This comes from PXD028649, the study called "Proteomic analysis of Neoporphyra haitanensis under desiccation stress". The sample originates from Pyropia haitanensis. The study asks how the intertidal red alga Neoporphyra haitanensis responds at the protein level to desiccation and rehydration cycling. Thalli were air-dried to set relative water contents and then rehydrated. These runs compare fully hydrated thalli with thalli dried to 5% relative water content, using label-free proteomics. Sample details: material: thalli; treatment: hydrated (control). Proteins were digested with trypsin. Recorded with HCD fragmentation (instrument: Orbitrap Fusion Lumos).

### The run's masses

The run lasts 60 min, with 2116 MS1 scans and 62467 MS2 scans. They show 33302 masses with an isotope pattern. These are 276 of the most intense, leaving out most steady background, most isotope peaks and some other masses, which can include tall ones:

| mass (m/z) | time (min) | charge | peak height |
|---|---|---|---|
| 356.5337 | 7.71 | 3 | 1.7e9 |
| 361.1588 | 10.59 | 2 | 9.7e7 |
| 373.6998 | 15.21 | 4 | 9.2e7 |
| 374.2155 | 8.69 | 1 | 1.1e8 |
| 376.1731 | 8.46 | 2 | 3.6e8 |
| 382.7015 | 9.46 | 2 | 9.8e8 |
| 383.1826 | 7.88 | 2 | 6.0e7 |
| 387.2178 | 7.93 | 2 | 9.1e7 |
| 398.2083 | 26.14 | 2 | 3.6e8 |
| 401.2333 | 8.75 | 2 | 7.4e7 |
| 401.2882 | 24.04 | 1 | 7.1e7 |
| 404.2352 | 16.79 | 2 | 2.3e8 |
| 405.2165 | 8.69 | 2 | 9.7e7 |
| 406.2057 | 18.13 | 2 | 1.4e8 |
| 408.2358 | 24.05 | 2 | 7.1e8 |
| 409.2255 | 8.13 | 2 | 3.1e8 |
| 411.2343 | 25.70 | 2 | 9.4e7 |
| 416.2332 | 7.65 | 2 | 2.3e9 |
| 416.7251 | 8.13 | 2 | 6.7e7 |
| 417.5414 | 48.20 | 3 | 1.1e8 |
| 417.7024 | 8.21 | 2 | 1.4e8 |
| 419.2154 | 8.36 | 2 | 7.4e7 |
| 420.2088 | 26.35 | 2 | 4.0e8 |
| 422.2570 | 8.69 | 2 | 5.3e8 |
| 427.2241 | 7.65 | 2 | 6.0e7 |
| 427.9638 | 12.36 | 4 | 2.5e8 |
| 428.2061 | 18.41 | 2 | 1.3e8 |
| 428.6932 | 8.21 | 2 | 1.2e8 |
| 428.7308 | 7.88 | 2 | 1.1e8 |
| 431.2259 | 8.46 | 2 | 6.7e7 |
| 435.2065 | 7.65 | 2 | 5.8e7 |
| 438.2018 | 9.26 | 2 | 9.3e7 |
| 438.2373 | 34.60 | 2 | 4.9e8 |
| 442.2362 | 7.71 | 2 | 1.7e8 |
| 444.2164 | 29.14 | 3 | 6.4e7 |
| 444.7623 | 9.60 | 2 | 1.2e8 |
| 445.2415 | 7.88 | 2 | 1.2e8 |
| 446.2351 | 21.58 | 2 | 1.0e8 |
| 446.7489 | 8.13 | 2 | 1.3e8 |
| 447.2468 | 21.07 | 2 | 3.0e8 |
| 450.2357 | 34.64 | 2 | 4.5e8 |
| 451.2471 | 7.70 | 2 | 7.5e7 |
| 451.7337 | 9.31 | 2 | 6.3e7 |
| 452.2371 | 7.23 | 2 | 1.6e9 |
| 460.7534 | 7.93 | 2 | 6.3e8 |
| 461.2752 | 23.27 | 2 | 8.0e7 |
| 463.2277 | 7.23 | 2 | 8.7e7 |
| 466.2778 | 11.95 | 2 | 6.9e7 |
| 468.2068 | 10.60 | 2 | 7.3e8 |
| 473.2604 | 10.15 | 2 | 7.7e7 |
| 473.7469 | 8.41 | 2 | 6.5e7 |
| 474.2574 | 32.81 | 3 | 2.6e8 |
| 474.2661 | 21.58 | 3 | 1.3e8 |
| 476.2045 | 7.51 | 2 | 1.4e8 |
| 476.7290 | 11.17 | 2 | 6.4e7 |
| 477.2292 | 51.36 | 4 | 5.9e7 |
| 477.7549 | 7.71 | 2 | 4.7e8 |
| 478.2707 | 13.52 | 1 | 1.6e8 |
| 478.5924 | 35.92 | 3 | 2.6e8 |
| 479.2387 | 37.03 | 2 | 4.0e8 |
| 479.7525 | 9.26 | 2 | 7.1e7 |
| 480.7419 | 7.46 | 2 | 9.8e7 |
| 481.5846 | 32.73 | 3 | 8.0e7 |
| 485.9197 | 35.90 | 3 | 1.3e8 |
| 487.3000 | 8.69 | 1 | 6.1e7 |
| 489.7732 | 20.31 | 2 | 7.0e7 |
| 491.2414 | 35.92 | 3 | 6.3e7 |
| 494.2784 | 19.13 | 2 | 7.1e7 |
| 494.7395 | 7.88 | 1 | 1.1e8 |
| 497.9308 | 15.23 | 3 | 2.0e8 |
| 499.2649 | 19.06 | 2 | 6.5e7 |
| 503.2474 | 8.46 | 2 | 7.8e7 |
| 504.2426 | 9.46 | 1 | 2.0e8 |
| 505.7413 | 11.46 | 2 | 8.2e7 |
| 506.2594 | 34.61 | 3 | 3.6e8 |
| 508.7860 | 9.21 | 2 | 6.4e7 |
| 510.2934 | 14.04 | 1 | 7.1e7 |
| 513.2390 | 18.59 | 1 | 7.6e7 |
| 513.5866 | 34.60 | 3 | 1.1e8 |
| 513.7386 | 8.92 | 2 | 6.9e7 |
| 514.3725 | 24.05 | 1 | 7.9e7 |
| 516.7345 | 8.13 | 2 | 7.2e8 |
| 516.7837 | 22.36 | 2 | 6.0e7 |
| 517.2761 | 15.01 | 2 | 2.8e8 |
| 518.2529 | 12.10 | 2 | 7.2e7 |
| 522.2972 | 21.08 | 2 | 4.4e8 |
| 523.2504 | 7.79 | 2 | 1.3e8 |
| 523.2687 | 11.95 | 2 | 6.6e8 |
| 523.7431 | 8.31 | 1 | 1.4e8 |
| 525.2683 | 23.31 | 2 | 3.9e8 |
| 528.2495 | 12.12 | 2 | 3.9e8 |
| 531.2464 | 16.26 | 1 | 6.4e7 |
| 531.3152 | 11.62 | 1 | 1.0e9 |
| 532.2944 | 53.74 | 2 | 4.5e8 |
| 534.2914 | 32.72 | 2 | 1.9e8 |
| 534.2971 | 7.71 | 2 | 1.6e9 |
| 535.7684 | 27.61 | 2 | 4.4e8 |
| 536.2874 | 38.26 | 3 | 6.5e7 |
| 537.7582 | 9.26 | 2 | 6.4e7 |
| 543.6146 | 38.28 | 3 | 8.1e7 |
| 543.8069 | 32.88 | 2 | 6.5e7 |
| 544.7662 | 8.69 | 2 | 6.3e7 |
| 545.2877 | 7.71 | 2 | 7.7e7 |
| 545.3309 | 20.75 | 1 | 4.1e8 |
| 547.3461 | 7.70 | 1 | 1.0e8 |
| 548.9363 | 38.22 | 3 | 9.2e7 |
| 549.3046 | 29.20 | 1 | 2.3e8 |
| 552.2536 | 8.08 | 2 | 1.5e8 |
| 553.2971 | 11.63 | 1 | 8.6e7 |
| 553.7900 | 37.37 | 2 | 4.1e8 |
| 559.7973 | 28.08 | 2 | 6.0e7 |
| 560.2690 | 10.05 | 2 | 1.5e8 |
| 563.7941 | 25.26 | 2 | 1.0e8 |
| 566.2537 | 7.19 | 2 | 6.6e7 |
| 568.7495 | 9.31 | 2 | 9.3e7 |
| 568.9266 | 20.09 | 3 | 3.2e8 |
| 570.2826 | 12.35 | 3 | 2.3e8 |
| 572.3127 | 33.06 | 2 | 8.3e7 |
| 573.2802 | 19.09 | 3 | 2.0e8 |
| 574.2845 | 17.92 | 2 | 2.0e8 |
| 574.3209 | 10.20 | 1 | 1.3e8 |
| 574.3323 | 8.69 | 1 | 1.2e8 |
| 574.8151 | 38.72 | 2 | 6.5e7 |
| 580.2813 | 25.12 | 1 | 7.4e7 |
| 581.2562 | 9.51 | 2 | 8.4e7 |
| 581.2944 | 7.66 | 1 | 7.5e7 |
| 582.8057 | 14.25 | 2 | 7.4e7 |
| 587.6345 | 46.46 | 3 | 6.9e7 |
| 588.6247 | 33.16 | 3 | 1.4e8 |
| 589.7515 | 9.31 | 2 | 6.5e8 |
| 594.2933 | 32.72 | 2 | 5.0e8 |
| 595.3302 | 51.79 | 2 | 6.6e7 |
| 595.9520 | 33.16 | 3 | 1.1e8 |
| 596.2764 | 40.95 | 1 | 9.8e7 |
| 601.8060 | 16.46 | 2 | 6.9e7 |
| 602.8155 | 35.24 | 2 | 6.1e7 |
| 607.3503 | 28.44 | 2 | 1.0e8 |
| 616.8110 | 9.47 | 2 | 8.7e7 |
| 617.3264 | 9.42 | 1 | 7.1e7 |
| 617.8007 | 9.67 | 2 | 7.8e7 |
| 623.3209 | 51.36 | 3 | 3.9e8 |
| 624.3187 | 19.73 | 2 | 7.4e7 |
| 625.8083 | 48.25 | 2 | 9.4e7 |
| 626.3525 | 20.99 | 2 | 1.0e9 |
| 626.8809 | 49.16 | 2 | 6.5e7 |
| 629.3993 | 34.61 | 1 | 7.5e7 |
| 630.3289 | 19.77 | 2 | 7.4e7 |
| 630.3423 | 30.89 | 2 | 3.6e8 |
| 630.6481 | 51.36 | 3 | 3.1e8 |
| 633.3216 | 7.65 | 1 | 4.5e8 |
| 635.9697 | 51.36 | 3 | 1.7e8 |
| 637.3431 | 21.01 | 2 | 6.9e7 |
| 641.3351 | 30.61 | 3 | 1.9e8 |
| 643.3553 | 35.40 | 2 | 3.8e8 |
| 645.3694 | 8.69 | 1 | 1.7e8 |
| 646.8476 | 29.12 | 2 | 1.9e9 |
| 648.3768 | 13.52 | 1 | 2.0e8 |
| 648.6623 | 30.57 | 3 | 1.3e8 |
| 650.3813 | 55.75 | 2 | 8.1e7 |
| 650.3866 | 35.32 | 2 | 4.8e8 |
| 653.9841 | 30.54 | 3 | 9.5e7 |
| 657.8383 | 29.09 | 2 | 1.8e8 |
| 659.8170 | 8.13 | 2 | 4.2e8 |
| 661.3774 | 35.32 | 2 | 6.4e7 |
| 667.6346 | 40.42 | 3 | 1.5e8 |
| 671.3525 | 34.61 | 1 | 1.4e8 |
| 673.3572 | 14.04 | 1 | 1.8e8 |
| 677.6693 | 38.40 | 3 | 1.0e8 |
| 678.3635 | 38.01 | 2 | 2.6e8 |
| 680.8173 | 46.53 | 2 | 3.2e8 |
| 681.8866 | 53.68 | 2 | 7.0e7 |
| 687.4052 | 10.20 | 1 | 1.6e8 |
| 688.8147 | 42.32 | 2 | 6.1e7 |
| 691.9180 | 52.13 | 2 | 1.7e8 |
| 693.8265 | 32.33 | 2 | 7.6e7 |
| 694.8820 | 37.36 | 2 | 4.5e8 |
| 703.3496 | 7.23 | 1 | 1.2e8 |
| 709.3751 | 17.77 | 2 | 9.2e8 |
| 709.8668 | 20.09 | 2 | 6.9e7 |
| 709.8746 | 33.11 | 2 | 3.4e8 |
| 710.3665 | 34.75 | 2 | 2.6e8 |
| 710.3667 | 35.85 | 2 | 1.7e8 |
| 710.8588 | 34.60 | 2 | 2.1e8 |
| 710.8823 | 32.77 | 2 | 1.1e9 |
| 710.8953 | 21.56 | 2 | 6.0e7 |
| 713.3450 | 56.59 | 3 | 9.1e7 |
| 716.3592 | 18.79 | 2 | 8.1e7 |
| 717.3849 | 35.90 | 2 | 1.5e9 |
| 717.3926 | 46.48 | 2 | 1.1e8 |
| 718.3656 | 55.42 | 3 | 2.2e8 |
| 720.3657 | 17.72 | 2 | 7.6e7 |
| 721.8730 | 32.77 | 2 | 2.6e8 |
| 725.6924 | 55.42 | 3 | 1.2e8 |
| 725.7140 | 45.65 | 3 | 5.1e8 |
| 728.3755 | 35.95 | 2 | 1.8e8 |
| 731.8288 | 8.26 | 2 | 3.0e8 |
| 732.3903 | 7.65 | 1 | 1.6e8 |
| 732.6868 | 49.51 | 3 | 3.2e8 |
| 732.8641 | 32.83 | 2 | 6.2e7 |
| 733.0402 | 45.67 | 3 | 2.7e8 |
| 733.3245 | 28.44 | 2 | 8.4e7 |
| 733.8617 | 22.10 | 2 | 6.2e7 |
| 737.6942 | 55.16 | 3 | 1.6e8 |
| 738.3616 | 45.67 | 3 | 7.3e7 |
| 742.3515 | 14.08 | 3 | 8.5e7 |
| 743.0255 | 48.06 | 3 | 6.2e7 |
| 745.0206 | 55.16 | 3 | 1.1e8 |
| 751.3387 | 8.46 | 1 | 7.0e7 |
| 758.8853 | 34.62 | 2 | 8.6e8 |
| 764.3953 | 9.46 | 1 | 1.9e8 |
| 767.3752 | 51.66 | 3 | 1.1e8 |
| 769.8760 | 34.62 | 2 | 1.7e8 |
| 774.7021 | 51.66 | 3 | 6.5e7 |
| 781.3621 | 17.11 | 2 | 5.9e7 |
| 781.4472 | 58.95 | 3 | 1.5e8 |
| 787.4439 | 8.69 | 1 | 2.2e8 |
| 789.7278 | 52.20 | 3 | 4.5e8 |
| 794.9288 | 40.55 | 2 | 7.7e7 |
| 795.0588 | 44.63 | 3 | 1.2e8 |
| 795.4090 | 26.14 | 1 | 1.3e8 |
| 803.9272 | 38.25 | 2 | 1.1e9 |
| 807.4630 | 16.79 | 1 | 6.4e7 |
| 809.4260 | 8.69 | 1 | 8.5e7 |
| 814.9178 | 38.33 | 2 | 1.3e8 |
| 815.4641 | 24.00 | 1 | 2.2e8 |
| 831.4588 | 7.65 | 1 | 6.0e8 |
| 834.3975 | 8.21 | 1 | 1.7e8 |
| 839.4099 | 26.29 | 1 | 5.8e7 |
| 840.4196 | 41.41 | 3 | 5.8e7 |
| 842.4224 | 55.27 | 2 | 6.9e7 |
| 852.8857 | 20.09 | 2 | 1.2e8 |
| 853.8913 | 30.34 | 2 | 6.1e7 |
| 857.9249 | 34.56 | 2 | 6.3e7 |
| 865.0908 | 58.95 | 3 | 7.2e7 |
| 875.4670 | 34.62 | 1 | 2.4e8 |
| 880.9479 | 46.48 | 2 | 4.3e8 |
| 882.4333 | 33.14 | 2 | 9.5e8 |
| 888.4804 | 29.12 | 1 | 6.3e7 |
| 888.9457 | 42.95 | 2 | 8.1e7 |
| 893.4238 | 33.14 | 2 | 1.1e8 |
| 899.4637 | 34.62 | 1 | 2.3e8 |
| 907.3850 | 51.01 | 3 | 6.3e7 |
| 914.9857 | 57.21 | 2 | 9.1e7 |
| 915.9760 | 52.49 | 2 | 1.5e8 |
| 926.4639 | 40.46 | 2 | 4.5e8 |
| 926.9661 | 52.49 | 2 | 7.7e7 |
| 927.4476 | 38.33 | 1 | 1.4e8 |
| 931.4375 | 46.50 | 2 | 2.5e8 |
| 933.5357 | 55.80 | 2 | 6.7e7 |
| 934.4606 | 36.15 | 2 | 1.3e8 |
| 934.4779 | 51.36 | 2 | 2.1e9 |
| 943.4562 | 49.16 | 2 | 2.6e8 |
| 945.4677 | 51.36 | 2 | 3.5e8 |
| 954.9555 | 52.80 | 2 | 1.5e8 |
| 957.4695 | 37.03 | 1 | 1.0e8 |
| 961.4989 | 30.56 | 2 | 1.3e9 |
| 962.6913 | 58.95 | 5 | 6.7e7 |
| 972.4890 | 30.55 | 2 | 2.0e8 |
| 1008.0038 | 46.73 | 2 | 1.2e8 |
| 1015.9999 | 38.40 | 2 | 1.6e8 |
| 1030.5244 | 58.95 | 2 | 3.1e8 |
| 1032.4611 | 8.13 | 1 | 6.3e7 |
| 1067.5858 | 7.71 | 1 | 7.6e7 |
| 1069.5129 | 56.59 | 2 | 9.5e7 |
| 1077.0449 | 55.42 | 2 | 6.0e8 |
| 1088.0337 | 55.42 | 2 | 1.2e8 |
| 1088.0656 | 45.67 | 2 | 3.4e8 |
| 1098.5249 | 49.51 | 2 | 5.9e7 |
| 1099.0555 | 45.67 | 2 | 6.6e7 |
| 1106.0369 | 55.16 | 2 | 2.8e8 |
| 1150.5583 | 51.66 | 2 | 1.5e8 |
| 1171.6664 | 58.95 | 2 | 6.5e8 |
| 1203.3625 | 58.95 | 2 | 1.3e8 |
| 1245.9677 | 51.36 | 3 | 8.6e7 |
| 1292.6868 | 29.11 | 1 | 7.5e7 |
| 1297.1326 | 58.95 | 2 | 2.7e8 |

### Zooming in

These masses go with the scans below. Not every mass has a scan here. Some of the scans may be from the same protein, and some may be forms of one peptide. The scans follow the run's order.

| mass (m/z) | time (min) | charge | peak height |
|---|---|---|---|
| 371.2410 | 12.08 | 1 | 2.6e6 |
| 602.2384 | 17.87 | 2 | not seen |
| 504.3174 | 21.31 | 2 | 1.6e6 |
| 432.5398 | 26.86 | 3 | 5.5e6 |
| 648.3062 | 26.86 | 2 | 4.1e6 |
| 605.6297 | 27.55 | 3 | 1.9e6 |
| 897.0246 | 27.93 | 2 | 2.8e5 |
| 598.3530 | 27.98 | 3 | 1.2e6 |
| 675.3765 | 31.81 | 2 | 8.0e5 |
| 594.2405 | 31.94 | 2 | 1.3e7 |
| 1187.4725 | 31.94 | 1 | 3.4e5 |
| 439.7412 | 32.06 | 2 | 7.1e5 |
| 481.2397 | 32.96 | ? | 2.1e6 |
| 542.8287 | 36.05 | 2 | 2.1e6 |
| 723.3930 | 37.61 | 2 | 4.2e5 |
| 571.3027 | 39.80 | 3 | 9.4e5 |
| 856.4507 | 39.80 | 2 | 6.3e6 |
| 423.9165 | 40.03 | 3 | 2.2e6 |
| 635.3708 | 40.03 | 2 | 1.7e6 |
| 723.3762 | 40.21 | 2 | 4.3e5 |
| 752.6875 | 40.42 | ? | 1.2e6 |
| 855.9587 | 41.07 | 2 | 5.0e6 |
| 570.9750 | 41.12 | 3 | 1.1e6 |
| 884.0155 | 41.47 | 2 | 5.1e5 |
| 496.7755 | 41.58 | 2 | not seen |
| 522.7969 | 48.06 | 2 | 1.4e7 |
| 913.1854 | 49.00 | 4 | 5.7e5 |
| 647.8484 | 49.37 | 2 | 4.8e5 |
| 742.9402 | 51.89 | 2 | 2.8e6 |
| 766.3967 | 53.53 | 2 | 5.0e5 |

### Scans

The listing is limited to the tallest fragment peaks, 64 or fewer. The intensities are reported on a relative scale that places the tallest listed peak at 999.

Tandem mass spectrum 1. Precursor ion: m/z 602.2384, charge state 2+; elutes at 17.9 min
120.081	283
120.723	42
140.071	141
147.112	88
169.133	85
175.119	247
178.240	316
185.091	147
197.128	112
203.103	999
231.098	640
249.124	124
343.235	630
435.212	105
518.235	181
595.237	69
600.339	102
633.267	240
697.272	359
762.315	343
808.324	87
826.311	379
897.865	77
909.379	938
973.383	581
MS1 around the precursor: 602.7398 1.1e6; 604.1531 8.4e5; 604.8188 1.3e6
Matches:
1. TEFEDM[+15.9949]MER, likely, 70%
2. TEFEDMM[+15.9949]ER, unlikely, 30%
The doubt is over which residue is modified.
Peak assignments (best match):
y1 +R 175.119
y3 +ME 435.212
y5 +DM[+15.9949] 697.272
y6 +E 826.311
y7 +F 973.383
b2 +TE 231.098
y5-CH4SO 633.267
y6-CH4SO 762.315
y7-CH4SO 909.379
a2 203.103
imm. F 120.081

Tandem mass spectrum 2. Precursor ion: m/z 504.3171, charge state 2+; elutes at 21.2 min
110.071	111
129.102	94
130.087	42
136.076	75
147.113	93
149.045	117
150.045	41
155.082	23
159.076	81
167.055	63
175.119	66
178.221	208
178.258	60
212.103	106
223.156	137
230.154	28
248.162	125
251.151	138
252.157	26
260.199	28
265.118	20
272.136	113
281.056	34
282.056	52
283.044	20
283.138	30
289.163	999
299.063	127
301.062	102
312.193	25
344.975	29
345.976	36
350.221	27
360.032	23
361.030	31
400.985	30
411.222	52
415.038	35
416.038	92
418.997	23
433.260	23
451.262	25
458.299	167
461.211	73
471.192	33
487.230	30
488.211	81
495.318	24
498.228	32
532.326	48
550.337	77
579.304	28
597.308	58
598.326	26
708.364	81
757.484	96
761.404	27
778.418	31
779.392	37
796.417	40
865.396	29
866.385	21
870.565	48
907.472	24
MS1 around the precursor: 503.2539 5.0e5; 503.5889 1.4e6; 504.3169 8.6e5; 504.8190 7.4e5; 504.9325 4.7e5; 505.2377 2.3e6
Matches:
1. HLVTVPLTK, probable, 95%
Peak assignments:
y1 +K 147.113
y2 +T 248.162
y4 +PL 458.299
y7 +VTV 757.484
y8 +L 870.565
b2 +HL 251.151
b3 +V 350.221
b4 +T 451.262
b5 +V 550.337
y1-H2O 129.102
y1-NH3 130.087
y2-H2O 230.154
b4-H2O 433.260
b5-H2O 532.326
a2 223.156
precursor-H2O 2+ 495.318
internal PLT 312.193
imm. H 110.071

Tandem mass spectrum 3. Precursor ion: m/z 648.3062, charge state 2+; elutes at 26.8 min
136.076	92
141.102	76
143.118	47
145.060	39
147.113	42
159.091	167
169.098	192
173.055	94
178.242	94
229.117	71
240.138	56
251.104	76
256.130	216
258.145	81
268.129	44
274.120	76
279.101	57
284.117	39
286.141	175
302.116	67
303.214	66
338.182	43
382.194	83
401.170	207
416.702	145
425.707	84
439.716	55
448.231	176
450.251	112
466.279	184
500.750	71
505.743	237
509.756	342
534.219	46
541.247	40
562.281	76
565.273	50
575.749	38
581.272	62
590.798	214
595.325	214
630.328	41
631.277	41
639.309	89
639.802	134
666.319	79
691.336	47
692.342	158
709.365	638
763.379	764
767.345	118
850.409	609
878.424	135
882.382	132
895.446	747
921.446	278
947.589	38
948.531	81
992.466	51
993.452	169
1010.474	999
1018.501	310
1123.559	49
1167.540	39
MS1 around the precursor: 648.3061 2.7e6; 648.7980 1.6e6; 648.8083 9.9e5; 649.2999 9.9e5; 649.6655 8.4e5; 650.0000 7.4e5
Matches:
1. DGLN[+0.9840]WNEYRK, confident, 99%
Peak assignments:
y1 +K 147.113
y2 +R 303.214
y3 +Y 466.279
y4 +E 595.325
y5 +N 709.365
y6 +W 895.446
y6 2+ 448.231
y7 +N[+0.9840] 1010.474
y7 2+ 505.743
y8 +L 1123.559
y8 2+ 562.281
y9 2+ +G 590.798
b2 +DG 173.055
b3 +L 286.141
b4 +N[+0.9840] 401.170
y5-NH3 692.342
y6-NH3 878.424
y6-NH3 2+ 439.716
y7-H2O 992.466
y7-NH3 993.452
b3-H2O 268.129
a2 145.060
a3 258.145
precursor-H2O 2+ 639.309
precursor-NH3 2+ 639.802
internal N[+0.9840]W-CO 274.120
internal N[+0.9840]W 302.116
imm. Y 136.076
imm. W 159.091

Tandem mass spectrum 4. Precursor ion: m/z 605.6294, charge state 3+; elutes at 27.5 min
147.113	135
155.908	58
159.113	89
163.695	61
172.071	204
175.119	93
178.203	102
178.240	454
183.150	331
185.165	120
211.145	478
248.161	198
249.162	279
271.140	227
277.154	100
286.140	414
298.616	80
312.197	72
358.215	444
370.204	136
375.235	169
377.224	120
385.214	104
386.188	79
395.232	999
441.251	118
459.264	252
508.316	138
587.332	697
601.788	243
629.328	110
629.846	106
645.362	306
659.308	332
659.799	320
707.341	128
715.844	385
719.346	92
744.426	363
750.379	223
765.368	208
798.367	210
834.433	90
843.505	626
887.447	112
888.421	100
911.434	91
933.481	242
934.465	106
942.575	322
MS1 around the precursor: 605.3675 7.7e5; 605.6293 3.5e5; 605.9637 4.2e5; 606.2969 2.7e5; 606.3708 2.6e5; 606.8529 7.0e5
Matches:
1. GDIVIDGGNSHYPDSIR, confident, 99%
Peak assignments:
y1 +R 175.119
y3 +SI 375.235
y6 +YPD 750.379
y7 +H 887.447
y11 2+ 601.788
y12 2+ +D 659.308
y13 2+ +I 715.844
y14 2+ +V 765.368
b3 +GDI 286.140
b4 +V 385.214
y3-NH3 358.215
y13-NH3 2+ 707.341
b10-NH3 911.434

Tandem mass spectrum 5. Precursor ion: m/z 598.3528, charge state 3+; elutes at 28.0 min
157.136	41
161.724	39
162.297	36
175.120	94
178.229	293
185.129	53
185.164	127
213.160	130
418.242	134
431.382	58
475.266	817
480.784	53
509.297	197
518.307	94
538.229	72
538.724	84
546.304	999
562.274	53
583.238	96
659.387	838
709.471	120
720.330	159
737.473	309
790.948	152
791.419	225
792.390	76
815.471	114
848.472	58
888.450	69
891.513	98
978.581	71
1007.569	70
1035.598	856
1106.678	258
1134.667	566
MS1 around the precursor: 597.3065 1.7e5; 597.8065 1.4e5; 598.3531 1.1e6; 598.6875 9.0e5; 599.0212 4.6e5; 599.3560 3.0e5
Matches:
1. VILRPSAPGSGVIAGGSVR, confident, 99%
Peak assignments:
y1 +R 175.120
y4 +GSV 418.242
y5 +G 475.266
y6 +A 546.304
y7 +I 659.387
y9 +GV 815.471
y17 2+ 790.948
b2 +VI 213.160
b7 737.473
b10 +PGS 978.581
b11 +G 1035.598
b11 2+ 518.307
b12 +V 1134.667
b10-H2O 2+ 480.784
b11-H2O 2+ 509.297
a2 185.164
a7 709.471
a12 1106.678
internal IA-CO 157.136
internal IA 185.129

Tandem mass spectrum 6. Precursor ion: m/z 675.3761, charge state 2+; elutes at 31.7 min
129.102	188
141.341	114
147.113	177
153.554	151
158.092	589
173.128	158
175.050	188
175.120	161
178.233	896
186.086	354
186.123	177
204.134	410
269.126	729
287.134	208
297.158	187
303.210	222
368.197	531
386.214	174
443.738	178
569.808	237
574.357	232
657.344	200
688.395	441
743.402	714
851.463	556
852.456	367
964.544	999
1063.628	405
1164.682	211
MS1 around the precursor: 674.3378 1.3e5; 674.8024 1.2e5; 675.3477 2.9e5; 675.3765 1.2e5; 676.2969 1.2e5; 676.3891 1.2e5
Matches:
1. NATVLYNGTLVGK, confident, 99%
Peak assignments:
y1 +K 147.113
y2 +G 204.134
y6 574.357
y7 +N 688.395
y8 +Y 851.463
y9 +L 964.544
y10 +V 1063.628
y11 +T 1164.682
b2 +NA 186.086
b3 +T 287.134
y1-H2O 129.102
y2-H2O 186.123
b3-H2O 269.126
b4-H2O 368.197
a2 158.092

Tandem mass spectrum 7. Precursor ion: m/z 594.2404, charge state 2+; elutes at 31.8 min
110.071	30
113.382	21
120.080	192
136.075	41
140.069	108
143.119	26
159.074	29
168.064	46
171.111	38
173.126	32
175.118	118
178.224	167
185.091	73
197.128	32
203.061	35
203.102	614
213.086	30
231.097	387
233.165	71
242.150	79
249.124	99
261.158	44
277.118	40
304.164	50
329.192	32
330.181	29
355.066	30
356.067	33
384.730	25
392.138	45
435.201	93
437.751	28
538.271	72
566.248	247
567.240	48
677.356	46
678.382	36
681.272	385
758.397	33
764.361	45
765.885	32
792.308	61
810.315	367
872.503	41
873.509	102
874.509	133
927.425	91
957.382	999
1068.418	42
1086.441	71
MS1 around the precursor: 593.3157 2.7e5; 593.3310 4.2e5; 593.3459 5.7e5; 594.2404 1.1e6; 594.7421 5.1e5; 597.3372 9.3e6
Matches:
1. TEFEDMMER, confident, 99%
Peak assignments:
y1 +R 175.118
y2 +E 304.164
y3 +M 435.201
y4 +M 566.248
y5 +D 681.272
y6 +E 810.315
y7 +F 957.382
y8 +E 1086.441
b2 +TE 231.097
y6-H2O 792.308
y8-H2O 1068.418
b2-H2O 213.086
a2 203.102
internal EF-CO 249.124
internal EF 277.118
imm. F 120.080

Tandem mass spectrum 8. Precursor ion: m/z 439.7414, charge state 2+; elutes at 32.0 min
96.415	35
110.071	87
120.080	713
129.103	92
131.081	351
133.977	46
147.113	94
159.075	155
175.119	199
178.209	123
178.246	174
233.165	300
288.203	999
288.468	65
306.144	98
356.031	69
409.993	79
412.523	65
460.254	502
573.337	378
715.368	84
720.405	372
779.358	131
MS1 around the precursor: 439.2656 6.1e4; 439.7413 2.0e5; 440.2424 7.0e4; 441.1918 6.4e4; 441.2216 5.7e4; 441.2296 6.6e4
Matches:
1. SAFLGDIR, confident, 98%
Peak assignments:
y1 +R 175.119
y2 +I 288.203
y4 +GD 460.254
y5 +L 573.337
y6 +F 720.405
b2 +SA 159.075
b3 +F 306.144
a2 131.081
imm. F 120.080

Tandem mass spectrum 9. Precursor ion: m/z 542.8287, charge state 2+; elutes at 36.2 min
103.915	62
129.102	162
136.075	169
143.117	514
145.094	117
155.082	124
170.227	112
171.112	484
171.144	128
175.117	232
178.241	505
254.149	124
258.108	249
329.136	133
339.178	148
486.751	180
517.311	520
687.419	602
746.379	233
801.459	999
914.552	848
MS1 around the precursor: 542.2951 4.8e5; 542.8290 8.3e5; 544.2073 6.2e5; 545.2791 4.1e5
Matches:
1. AVLNGLTQLR, probable, 95%
Peak assignments:
y1 +R 175.117
y4 +TQL 517.311
y6 +GL 687.419
y7 +N 801.459
y8 +L 914.552
b2 +AV 171.112
a2 143.117

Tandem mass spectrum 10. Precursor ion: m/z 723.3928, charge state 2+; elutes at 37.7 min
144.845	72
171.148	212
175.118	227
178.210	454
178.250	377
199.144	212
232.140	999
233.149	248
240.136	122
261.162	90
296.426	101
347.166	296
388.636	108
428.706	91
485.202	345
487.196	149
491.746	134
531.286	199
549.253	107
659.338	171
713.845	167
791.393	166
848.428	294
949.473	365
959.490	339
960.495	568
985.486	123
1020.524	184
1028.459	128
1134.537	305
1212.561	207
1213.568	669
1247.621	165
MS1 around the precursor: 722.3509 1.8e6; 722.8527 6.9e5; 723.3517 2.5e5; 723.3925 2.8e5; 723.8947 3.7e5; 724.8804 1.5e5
Matches:
1. VVINATGPFTDGVR, confident, 99%
Peak assignments:
y1 +R 175.118
y7 791.393
y8 +G 848.428
y9 +T 949.473
y10 +A 1020.524
y11 +N 1134.537
y12 +I 1247.621
b2 +VV 199.144
a2 171.148

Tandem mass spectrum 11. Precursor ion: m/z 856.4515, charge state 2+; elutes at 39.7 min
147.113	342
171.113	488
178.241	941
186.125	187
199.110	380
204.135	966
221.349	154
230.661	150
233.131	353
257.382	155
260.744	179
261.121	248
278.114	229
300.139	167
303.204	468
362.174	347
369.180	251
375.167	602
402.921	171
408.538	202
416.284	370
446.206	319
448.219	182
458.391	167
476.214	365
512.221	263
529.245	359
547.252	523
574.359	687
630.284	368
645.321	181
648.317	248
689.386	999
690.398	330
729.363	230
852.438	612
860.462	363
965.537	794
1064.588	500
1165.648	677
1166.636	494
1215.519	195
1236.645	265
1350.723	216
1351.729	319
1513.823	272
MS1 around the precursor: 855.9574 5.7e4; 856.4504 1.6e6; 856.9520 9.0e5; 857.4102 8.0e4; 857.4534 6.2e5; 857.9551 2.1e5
Against scan 6, this peptide measures about 362.15 Da heavier. Recurring here: that scan's y1, y2 and y6.
Matches:
1. TPYNATVLYN[+0.9840]GTLVGK, confident, 99%
Peak assignments:
y1 +K 147.113
y2 +G 204.135
y3 +V 303.204
y4 +L 416.284
y6 +GT 574.359
y7 +N[+0.9840] 689.386
y8 +Y 852.438
y9 +L 965.537
y10 +V 1064.588
y11 +T 1165.648
y13 +NA 1350.723
b2 +TP 199.110
b3 +Y 362.174
b4 +N 476.214
b5 +A 547.252
b8 +TVL 860.462
y2-H2O 186.125
b5-H2O 529.245
b6-H2O 630.284
b7-H2O 729.363
a2 171.113
a4 448.219
internal YN 278.114
internal PYN 375.167
internal PYNA 446.206
y13 13C 1351.729

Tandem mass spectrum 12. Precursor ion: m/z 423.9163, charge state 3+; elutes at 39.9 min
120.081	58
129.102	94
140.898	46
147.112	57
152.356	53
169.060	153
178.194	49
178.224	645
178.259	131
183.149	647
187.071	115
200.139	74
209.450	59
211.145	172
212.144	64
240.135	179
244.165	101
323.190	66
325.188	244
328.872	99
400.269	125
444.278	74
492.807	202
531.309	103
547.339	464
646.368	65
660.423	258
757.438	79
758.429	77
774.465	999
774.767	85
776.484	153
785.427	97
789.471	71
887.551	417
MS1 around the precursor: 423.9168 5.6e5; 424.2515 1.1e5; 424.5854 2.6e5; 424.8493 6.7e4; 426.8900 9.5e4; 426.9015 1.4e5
Matches:
1. EGVPLNLFRPK, confident, 99%
Peak assignments:
y1 +K 147.112
y2 +P 244.165
y3 +R 400.269
y4 +F 547.339
y5 +L 660.423
y6 +N 774.465
y7 +L 887.551
y7 2+ 444.278
y8 2+ +P 492.807
y8 3+ 328.872
b2 +EG 187.071
y1-H2O 129.102
y6-NH3 757.438
b2-H2O 169.060
internal PL-CO 183.149
internal PL 211.145
internal PLN 325.188
internal NLFR 531.309
imm. F 120.081

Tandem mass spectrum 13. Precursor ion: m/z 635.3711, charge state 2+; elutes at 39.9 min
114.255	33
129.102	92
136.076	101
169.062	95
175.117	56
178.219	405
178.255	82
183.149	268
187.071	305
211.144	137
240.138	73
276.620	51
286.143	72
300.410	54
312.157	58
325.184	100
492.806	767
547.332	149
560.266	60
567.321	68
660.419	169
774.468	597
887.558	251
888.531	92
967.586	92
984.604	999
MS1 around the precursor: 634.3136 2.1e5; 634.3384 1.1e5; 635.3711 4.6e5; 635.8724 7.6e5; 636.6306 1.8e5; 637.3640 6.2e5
The same neutral mass as scan 12, at another charge and at about the same time. Shared peaks include scan 12's b2, y4, y5, y6, y7 and y8 2+.
Matches:
1. EGVPLNLFRPK, confident, 99%
Peak assignments:
y4 547.332
y5 +L 660.419
y6 +N 774.468
y7 +L 887.558
y8 +P 984.604
y8 2+ 492.806
b2 +EG 187.071
b3 +V 286.143
y1-H2O 129.102
y8-NH3 967.586
b2-H2O 169.062
internal PL-CO 183.149
internal PL 211.144

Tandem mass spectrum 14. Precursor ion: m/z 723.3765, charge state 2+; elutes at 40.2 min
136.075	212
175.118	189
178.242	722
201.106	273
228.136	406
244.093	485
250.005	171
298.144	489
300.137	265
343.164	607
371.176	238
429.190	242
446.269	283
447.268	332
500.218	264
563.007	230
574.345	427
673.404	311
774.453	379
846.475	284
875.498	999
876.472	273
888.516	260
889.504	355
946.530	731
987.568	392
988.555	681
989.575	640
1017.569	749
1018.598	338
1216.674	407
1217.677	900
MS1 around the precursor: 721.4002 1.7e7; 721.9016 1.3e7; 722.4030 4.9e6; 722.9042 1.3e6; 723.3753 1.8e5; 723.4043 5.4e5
Matches:
1. [+42.0106]-SAPMAATTVAGAVTR, confident, 99%
Peak assignments:
y1 +R 175.118
y4 +AVT 446.269
y7 +VAG 673.404
y8 +T 774.453
y9 +T 875.498
y10 +A 946.530
y11 +A 1017.569
b3 +[+42.0106]-SAP 298.144
b5 +MA 500.218
internal VAG 228.136
internal APM 300.137
internal APMA 371.176

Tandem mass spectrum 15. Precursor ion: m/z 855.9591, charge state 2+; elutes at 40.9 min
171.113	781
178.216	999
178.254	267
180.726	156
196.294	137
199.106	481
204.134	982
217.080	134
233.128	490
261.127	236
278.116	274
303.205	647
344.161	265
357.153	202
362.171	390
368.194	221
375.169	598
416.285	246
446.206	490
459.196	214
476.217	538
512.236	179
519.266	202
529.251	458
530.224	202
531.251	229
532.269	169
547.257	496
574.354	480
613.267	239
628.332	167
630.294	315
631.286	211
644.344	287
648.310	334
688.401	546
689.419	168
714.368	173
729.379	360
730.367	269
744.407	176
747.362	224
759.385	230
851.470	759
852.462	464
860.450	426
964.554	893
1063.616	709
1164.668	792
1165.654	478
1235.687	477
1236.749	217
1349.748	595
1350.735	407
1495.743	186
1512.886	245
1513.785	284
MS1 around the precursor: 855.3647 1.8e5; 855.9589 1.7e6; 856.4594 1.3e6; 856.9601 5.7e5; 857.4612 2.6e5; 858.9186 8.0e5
Against scan 11, the neutral mass is about 0.98 Da lighter. The peaks in common include that scan's b3, b4, b5, b8, y2, y3, y4 and y6. Moved by the same mass: that scan's y7 to 688.401, y8 to 851.470, y9 to 964.554, y10 to 1063.616, y11 to 1164.668.
Matches:
1. TPYNATVLYNGTLVGK, confident, 99%
Peak assignments:
y2 +GK 204.134
y3 +V 303.205
y4 +L 416.285
y6 +GT 574.354
y7 +N 688.401
y8 +Y 851.470
y9 +L 964.554
y10 +V 1063.616
y11 +T 1164.668
y12 +A 1235.687
y13 +N 1349.748
b2 +TP 199.106
b3 +Y 362.171
b4 +N 476.217
b5 +A 547.257
b6 +T 648.310
b7 +V 747.362
b8 +L 860.450
b3-H2O 344.161
b4-NH3 459.196
b5-H2O 529.251
b5-NH3 530.224
b6-H2O 630.294
a2 171.113
internal YN 278.116
internal PYN 375.169
internal PYNA 446.206

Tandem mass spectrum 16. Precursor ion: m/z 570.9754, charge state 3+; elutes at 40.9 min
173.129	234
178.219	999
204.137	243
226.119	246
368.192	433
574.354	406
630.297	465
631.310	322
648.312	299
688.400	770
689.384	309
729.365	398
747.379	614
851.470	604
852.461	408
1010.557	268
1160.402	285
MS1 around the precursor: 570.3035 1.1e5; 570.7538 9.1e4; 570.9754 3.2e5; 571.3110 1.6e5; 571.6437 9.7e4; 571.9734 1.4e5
Same neutral mass as scan 15, in a different charge state and at about the same time. Recurring here: that scan's b6, b7, y2, y6, y7 and y8.
Matches:
1. TPYNATVLYNGTLVGK, probable, 90%
Peak assignments:
y2 +GK 204.137
y6 574.354
y7 +N 688.400
y8 +Y 851.470
b6 648.312
b7 +V 747.379
b6-H2O 630.297
b7-H2O 729.365

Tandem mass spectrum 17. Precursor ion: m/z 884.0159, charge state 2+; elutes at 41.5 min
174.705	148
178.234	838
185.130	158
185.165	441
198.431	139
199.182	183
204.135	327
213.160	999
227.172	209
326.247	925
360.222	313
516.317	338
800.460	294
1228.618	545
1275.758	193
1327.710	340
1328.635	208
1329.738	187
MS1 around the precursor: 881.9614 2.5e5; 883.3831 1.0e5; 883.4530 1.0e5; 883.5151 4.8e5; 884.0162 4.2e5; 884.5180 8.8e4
Matches:
1. VILIVGNEQGQVGVGVGK at M+1, probable, 85%
2. VILVIGNEQGQVGVGVGK at M+1, unlikely, 5%
More than one sequence is compatible with the scan.
Peak assignments (best match):
y2 +GK 204.135
y4 +GV 360.222
y6 +GV 516.317
y9 +GQV 800.460
y13 1228.618
y14 +V 1327.710
b2 +VI 213.160
b3 +L 326.247
a2 185.165

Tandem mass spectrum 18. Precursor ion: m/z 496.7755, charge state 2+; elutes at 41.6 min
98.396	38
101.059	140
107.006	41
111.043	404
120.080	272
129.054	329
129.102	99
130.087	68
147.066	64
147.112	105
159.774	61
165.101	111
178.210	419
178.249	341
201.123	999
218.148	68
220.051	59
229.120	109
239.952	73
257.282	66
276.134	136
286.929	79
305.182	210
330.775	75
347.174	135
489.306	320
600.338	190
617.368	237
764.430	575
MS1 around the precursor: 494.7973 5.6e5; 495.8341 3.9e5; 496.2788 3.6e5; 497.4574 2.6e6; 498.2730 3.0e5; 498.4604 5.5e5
Matches:
1. DIFQAISAK, confident, 99%
Peak assignments:
y1 +K 147.112
y2 +A 218.148
y3 +S 305.182
y5 +AI 489.306
y6 +Q 617.368
y7 +F 764.430
b2 +DI 229.120
y1-H2O 129.102
y1-NH3 130.087
y6-NH3 600.338
a2 201.123
internal FQ 276.134
internal FQA 347.174
imm. F 120.080

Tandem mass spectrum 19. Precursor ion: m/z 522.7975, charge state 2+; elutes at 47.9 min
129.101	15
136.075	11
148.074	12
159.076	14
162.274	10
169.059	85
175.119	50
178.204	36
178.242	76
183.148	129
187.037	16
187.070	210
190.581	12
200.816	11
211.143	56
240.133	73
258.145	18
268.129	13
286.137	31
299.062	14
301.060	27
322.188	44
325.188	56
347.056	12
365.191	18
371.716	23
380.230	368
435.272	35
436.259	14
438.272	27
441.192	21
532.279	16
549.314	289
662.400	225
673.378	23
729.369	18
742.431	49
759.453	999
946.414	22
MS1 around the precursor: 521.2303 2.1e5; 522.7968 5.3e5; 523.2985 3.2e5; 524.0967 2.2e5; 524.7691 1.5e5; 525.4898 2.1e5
Against scan 12, the neutral mass is about 225.15 Da lighter. The peaks in common include scan 12's b2. Shifted by that mass: that scan's y3 to 175.119 (y1 here), y4 to 322.188 (y2 here), y5 to 435.272 (y3 here), y6 to 549.314 (y4 here), y7 to 662.400 (y5 here).
Matches:
1. EGVPLNLFR, confident, 99%
Peak assignments:
y1 +R 175.119
y2 +F 322.188
y3 +L 435.272
y4 +N 549.314
y5 +L 662.400
y6 +P 759.453
y6 2+ 380.230
b2 +EG 187.070
b3 +V 286.137
y6-NH3 742.431
y6-NH3 2+ 371.716
b2-H2O 169.059
b3-H2O 268.129
a2 159.076
a3 258.145
internal PL-CO 183.148
internal PL 211.143
internal PLN 325.188
internal PLNL 438.272

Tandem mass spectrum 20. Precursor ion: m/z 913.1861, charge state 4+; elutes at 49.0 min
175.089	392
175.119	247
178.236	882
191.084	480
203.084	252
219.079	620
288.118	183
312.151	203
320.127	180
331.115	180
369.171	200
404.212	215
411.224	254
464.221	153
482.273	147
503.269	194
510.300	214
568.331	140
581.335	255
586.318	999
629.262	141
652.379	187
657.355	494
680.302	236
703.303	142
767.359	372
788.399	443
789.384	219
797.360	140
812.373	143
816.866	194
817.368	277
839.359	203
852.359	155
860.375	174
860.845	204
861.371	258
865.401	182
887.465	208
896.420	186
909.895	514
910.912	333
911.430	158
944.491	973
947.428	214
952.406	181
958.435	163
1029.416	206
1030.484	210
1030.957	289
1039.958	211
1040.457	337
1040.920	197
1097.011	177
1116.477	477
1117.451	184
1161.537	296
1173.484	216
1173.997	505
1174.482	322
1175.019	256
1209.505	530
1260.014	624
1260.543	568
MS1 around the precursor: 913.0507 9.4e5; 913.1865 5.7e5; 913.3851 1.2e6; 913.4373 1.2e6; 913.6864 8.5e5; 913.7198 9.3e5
Matches:
1. DAPGETMHIVMNHDGNVPYLEGQSIGVMAPGVDAK, probable, 90%
Peak assignments:
y6 586.318
y7 +A 657.355
y8 +M 788.399
y9 +V 887.465
y10 +G 944.491
b9 952.406
b16 2+ 860.375
b17 2+ +V 909.895
b18 2+ +P 958.435
b19 2+ +Y 1039.958
b19-H2O 2+ 1030.957
internal GET 288.118
b19 2+ 13C 1040.457

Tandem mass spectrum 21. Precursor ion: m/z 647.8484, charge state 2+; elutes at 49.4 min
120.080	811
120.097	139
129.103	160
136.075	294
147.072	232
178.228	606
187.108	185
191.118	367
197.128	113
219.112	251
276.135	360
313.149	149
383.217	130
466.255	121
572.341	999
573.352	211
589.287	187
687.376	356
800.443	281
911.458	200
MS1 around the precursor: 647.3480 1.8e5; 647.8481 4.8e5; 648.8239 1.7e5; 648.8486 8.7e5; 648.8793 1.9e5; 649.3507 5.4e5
Matches:
1. AFFQLDPSQLK at M+1, probable, 90%
Peak assignments:
y5 572.341
y6 +D 687.376
y7 +L 800.443
b2 +AF 219.112
y1-H2O 129.103
a2 191.118
internal FQ 276.135
internal PSQ 313.149
imm. F 120.080

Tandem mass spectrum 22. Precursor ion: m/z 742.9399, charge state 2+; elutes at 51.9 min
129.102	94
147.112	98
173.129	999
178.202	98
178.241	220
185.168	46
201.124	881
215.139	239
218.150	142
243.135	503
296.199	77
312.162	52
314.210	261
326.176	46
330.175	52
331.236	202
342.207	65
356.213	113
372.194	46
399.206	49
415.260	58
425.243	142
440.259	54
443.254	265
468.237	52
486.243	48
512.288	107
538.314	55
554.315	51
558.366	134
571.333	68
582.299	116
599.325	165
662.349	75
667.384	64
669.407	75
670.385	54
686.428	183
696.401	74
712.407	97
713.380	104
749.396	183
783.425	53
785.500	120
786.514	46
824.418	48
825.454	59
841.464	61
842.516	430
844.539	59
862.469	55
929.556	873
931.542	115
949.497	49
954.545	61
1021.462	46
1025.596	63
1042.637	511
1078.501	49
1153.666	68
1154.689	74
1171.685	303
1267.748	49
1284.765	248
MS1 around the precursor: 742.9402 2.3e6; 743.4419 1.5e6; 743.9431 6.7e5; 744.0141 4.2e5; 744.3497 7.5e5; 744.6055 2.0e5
Matches:
1. TVLELSGVQNILAK, confident, 99%
Peak assignments:
y1 +K 147.112
y2 +A 218.150
y3 +L 331.236
y5 +NI 558.366
y6 +Q 686.428
y7 +V 785.500
y8 +G 842.516
y9 +S 929.556
y10 +L 1042.637
y11 +E 1171.685
y12 +L 1284.765
b2 +TV 201.124
b3 +L 314.210
b4 +E 443.254
b12 1267.748
y1-H2O 129.102
y6-NH3 669.407
y10-NH3 1025.596
y11-H2O 1153.666
b3-H2O 296.199
b4-H2O 425.243
a2 173.129
a4 415.260
internal LE-CO 215.139
internal LE 243.135
internal VLE 342.207
internal SGVQ 372.194

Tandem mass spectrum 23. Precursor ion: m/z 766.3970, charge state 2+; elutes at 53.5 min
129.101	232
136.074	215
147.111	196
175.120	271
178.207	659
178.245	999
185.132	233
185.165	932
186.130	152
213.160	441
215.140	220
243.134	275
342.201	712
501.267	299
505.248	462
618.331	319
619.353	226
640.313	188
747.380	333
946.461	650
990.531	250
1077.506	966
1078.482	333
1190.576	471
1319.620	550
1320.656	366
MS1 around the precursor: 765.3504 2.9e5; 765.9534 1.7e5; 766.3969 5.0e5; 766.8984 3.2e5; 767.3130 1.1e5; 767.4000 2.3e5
Matches:
1. VIELMAQELGWN[+0.9840]K, probable, 95%
Peak assignments:
y1 +K 147.111
y4 +GWN[+0.9840] 505.248
y5 +L 618.331
y6 +E 747.380
y8 +AQ 946.461
y9 +M 1077.506
y10 +L 1190.576
y11 +E 1319.620
b2 +VI 213.160
b3 +E 342.201
y1-H2O 129.101
a2 185.165
internal IE-CO 215.140
internal IE 243.134

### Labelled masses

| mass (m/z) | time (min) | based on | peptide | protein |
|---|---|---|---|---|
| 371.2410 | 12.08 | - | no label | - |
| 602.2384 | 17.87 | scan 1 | TEFEDM[+15.9949]MER (site uncertain) | Uncharacterized protein (A0ACC3CD10) |
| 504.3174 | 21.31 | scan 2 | HLVTVPLTK | rps5 |
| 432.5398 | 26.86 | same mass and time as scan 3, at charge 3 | DGLN[+0.9840]WNEYRK | Uncharacterized protein (A0ACC3CD10) |
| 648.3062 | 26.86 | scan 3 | DGLN[+0.9840]WNEYRK | Uncharacterized protein (A0ACC3CD10) |
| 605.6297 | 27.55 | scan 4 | GDIVIDGGNSHYPDSIR | Uncharacterized protein (A0ACC3BJZ7) |
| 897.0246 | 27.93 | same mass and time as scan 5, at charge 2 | VILRPSAPGSGVIAGGSVR | rps5 |
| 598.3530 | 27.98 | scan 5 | VILRPSAPGSGVIAGGSVR | rps5 |
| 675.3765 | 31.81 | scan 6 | NATVLYNGTLVGK | Uncharacterized protein (A0ACC3CD10) |
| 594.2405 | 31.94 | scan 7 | TEFEDMMER | Uncharacterized protein (A0ACC3CD10) |
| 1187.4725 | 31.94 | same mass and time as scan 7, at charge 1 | TEFEDMMER | Uncharacterized protein (A0ACC3CD10) |
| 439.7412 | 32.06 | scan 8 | SAFLGDIR | Uncharacterized protein (A0ACC3BJZ7) |
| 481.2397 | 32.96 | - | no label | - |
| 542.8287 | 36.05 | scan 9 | AVLNGLTQLR | rps5 |
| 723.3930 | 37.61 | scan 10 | VVINATGPFTDGVR | Uncharacterized protein (A0ACC3CHB7) |
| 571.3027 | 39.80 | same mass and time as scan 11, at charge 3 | TPYNATVLYN[+0.9840]GTLVGK | Uncharacterized protein (A0ACC3CD10) |
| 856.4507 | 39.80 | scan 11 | TPYNATVLYN[+0.9840]GTLVGK | Uncharacterized protein (A0ACC3CD10) |
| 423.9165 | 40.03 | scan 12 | EGVPLNLFRPK | Uncharacterized protein (A0ACC3CD10) |
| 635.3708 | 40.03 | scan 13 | EGVPLNLFRPK | Uncharacterized protein (A0ACC3CD10) |
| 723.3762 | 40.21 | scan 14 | [+42.0106]-SAPMAATTVAGAVTR | Uncharacterized protein (A0ACC3CIR3) |
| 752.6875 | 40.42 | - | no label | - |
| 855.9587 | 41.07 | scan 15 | TPYNATVLYNGTLVGK | Uncharacterized protein (A0ACC3CD10) |
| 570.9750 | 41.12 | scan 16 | TPYNATVLYNGTLVGK | Uncharacterized protein (A0ACC3CD10) |
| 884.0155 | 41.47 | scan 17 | VILIVGNEQGQVGVGVGK at M+1 | a variant or close relative of rps5 |
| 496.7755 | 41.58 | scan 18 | DIFQAISAK | Uncharacterized protein (A0ACC3BJZ7) |
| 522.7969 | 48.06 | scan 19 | EGVPLNLFR | Uncharacterized protein (A0ACC3CD10) |
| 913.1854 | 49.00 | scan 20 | DAPGETMHIVMNHDGNVPYLEGQSIGVMAPGVDAK | Uncharacterized protein (A0ACC3CD10) |
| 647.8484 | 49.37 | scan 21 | AFFQLDPSQLK at M+1 | Uncharacterized protein (A0ACC3CHB7) |
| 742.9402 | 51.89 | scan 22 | TVLELSGVQNILAK | rps5 |
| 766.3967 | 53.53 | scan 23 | VIELMAQELGWN[+0.9840]K | Uncharacterized protein (A0ACC3CHB7) |

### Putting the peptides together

- Scans 1, 3, 6, 7, 11, 12, 13, 15, 16, 19 and 20: 7 peptides of Uncharacterized protein (I4F81_010213, A0ACC3CD10, Pyropia yezoensis). These scans cover residues 62-123, 251-259 and 330-339 of its 352 residues.
- Scans 2, 5, 9, 17 and 22: 5 peptides of Small ribosomal subunit protein uS5c (rps5, Q1XDJ0, Pyropia yezoensis) or of its close relatives.
- Scans 4, 8 and 18: 3 peptides of Uncharacterized protein (I4F81_000527, A0ACC3BJZ7, Pyropia yezoensis). These scans cover residues 345-361, 405-413 and 625-632 of its 739 residues.
- Scans 10, 21 and 23: 3 peptides of Uncharacterized protein (I4F81_012068, A0ACC3CHB7, Pyropia yezoensis). These scans cover residues 171-181, 333-346 and 651-663 of its 716 residues.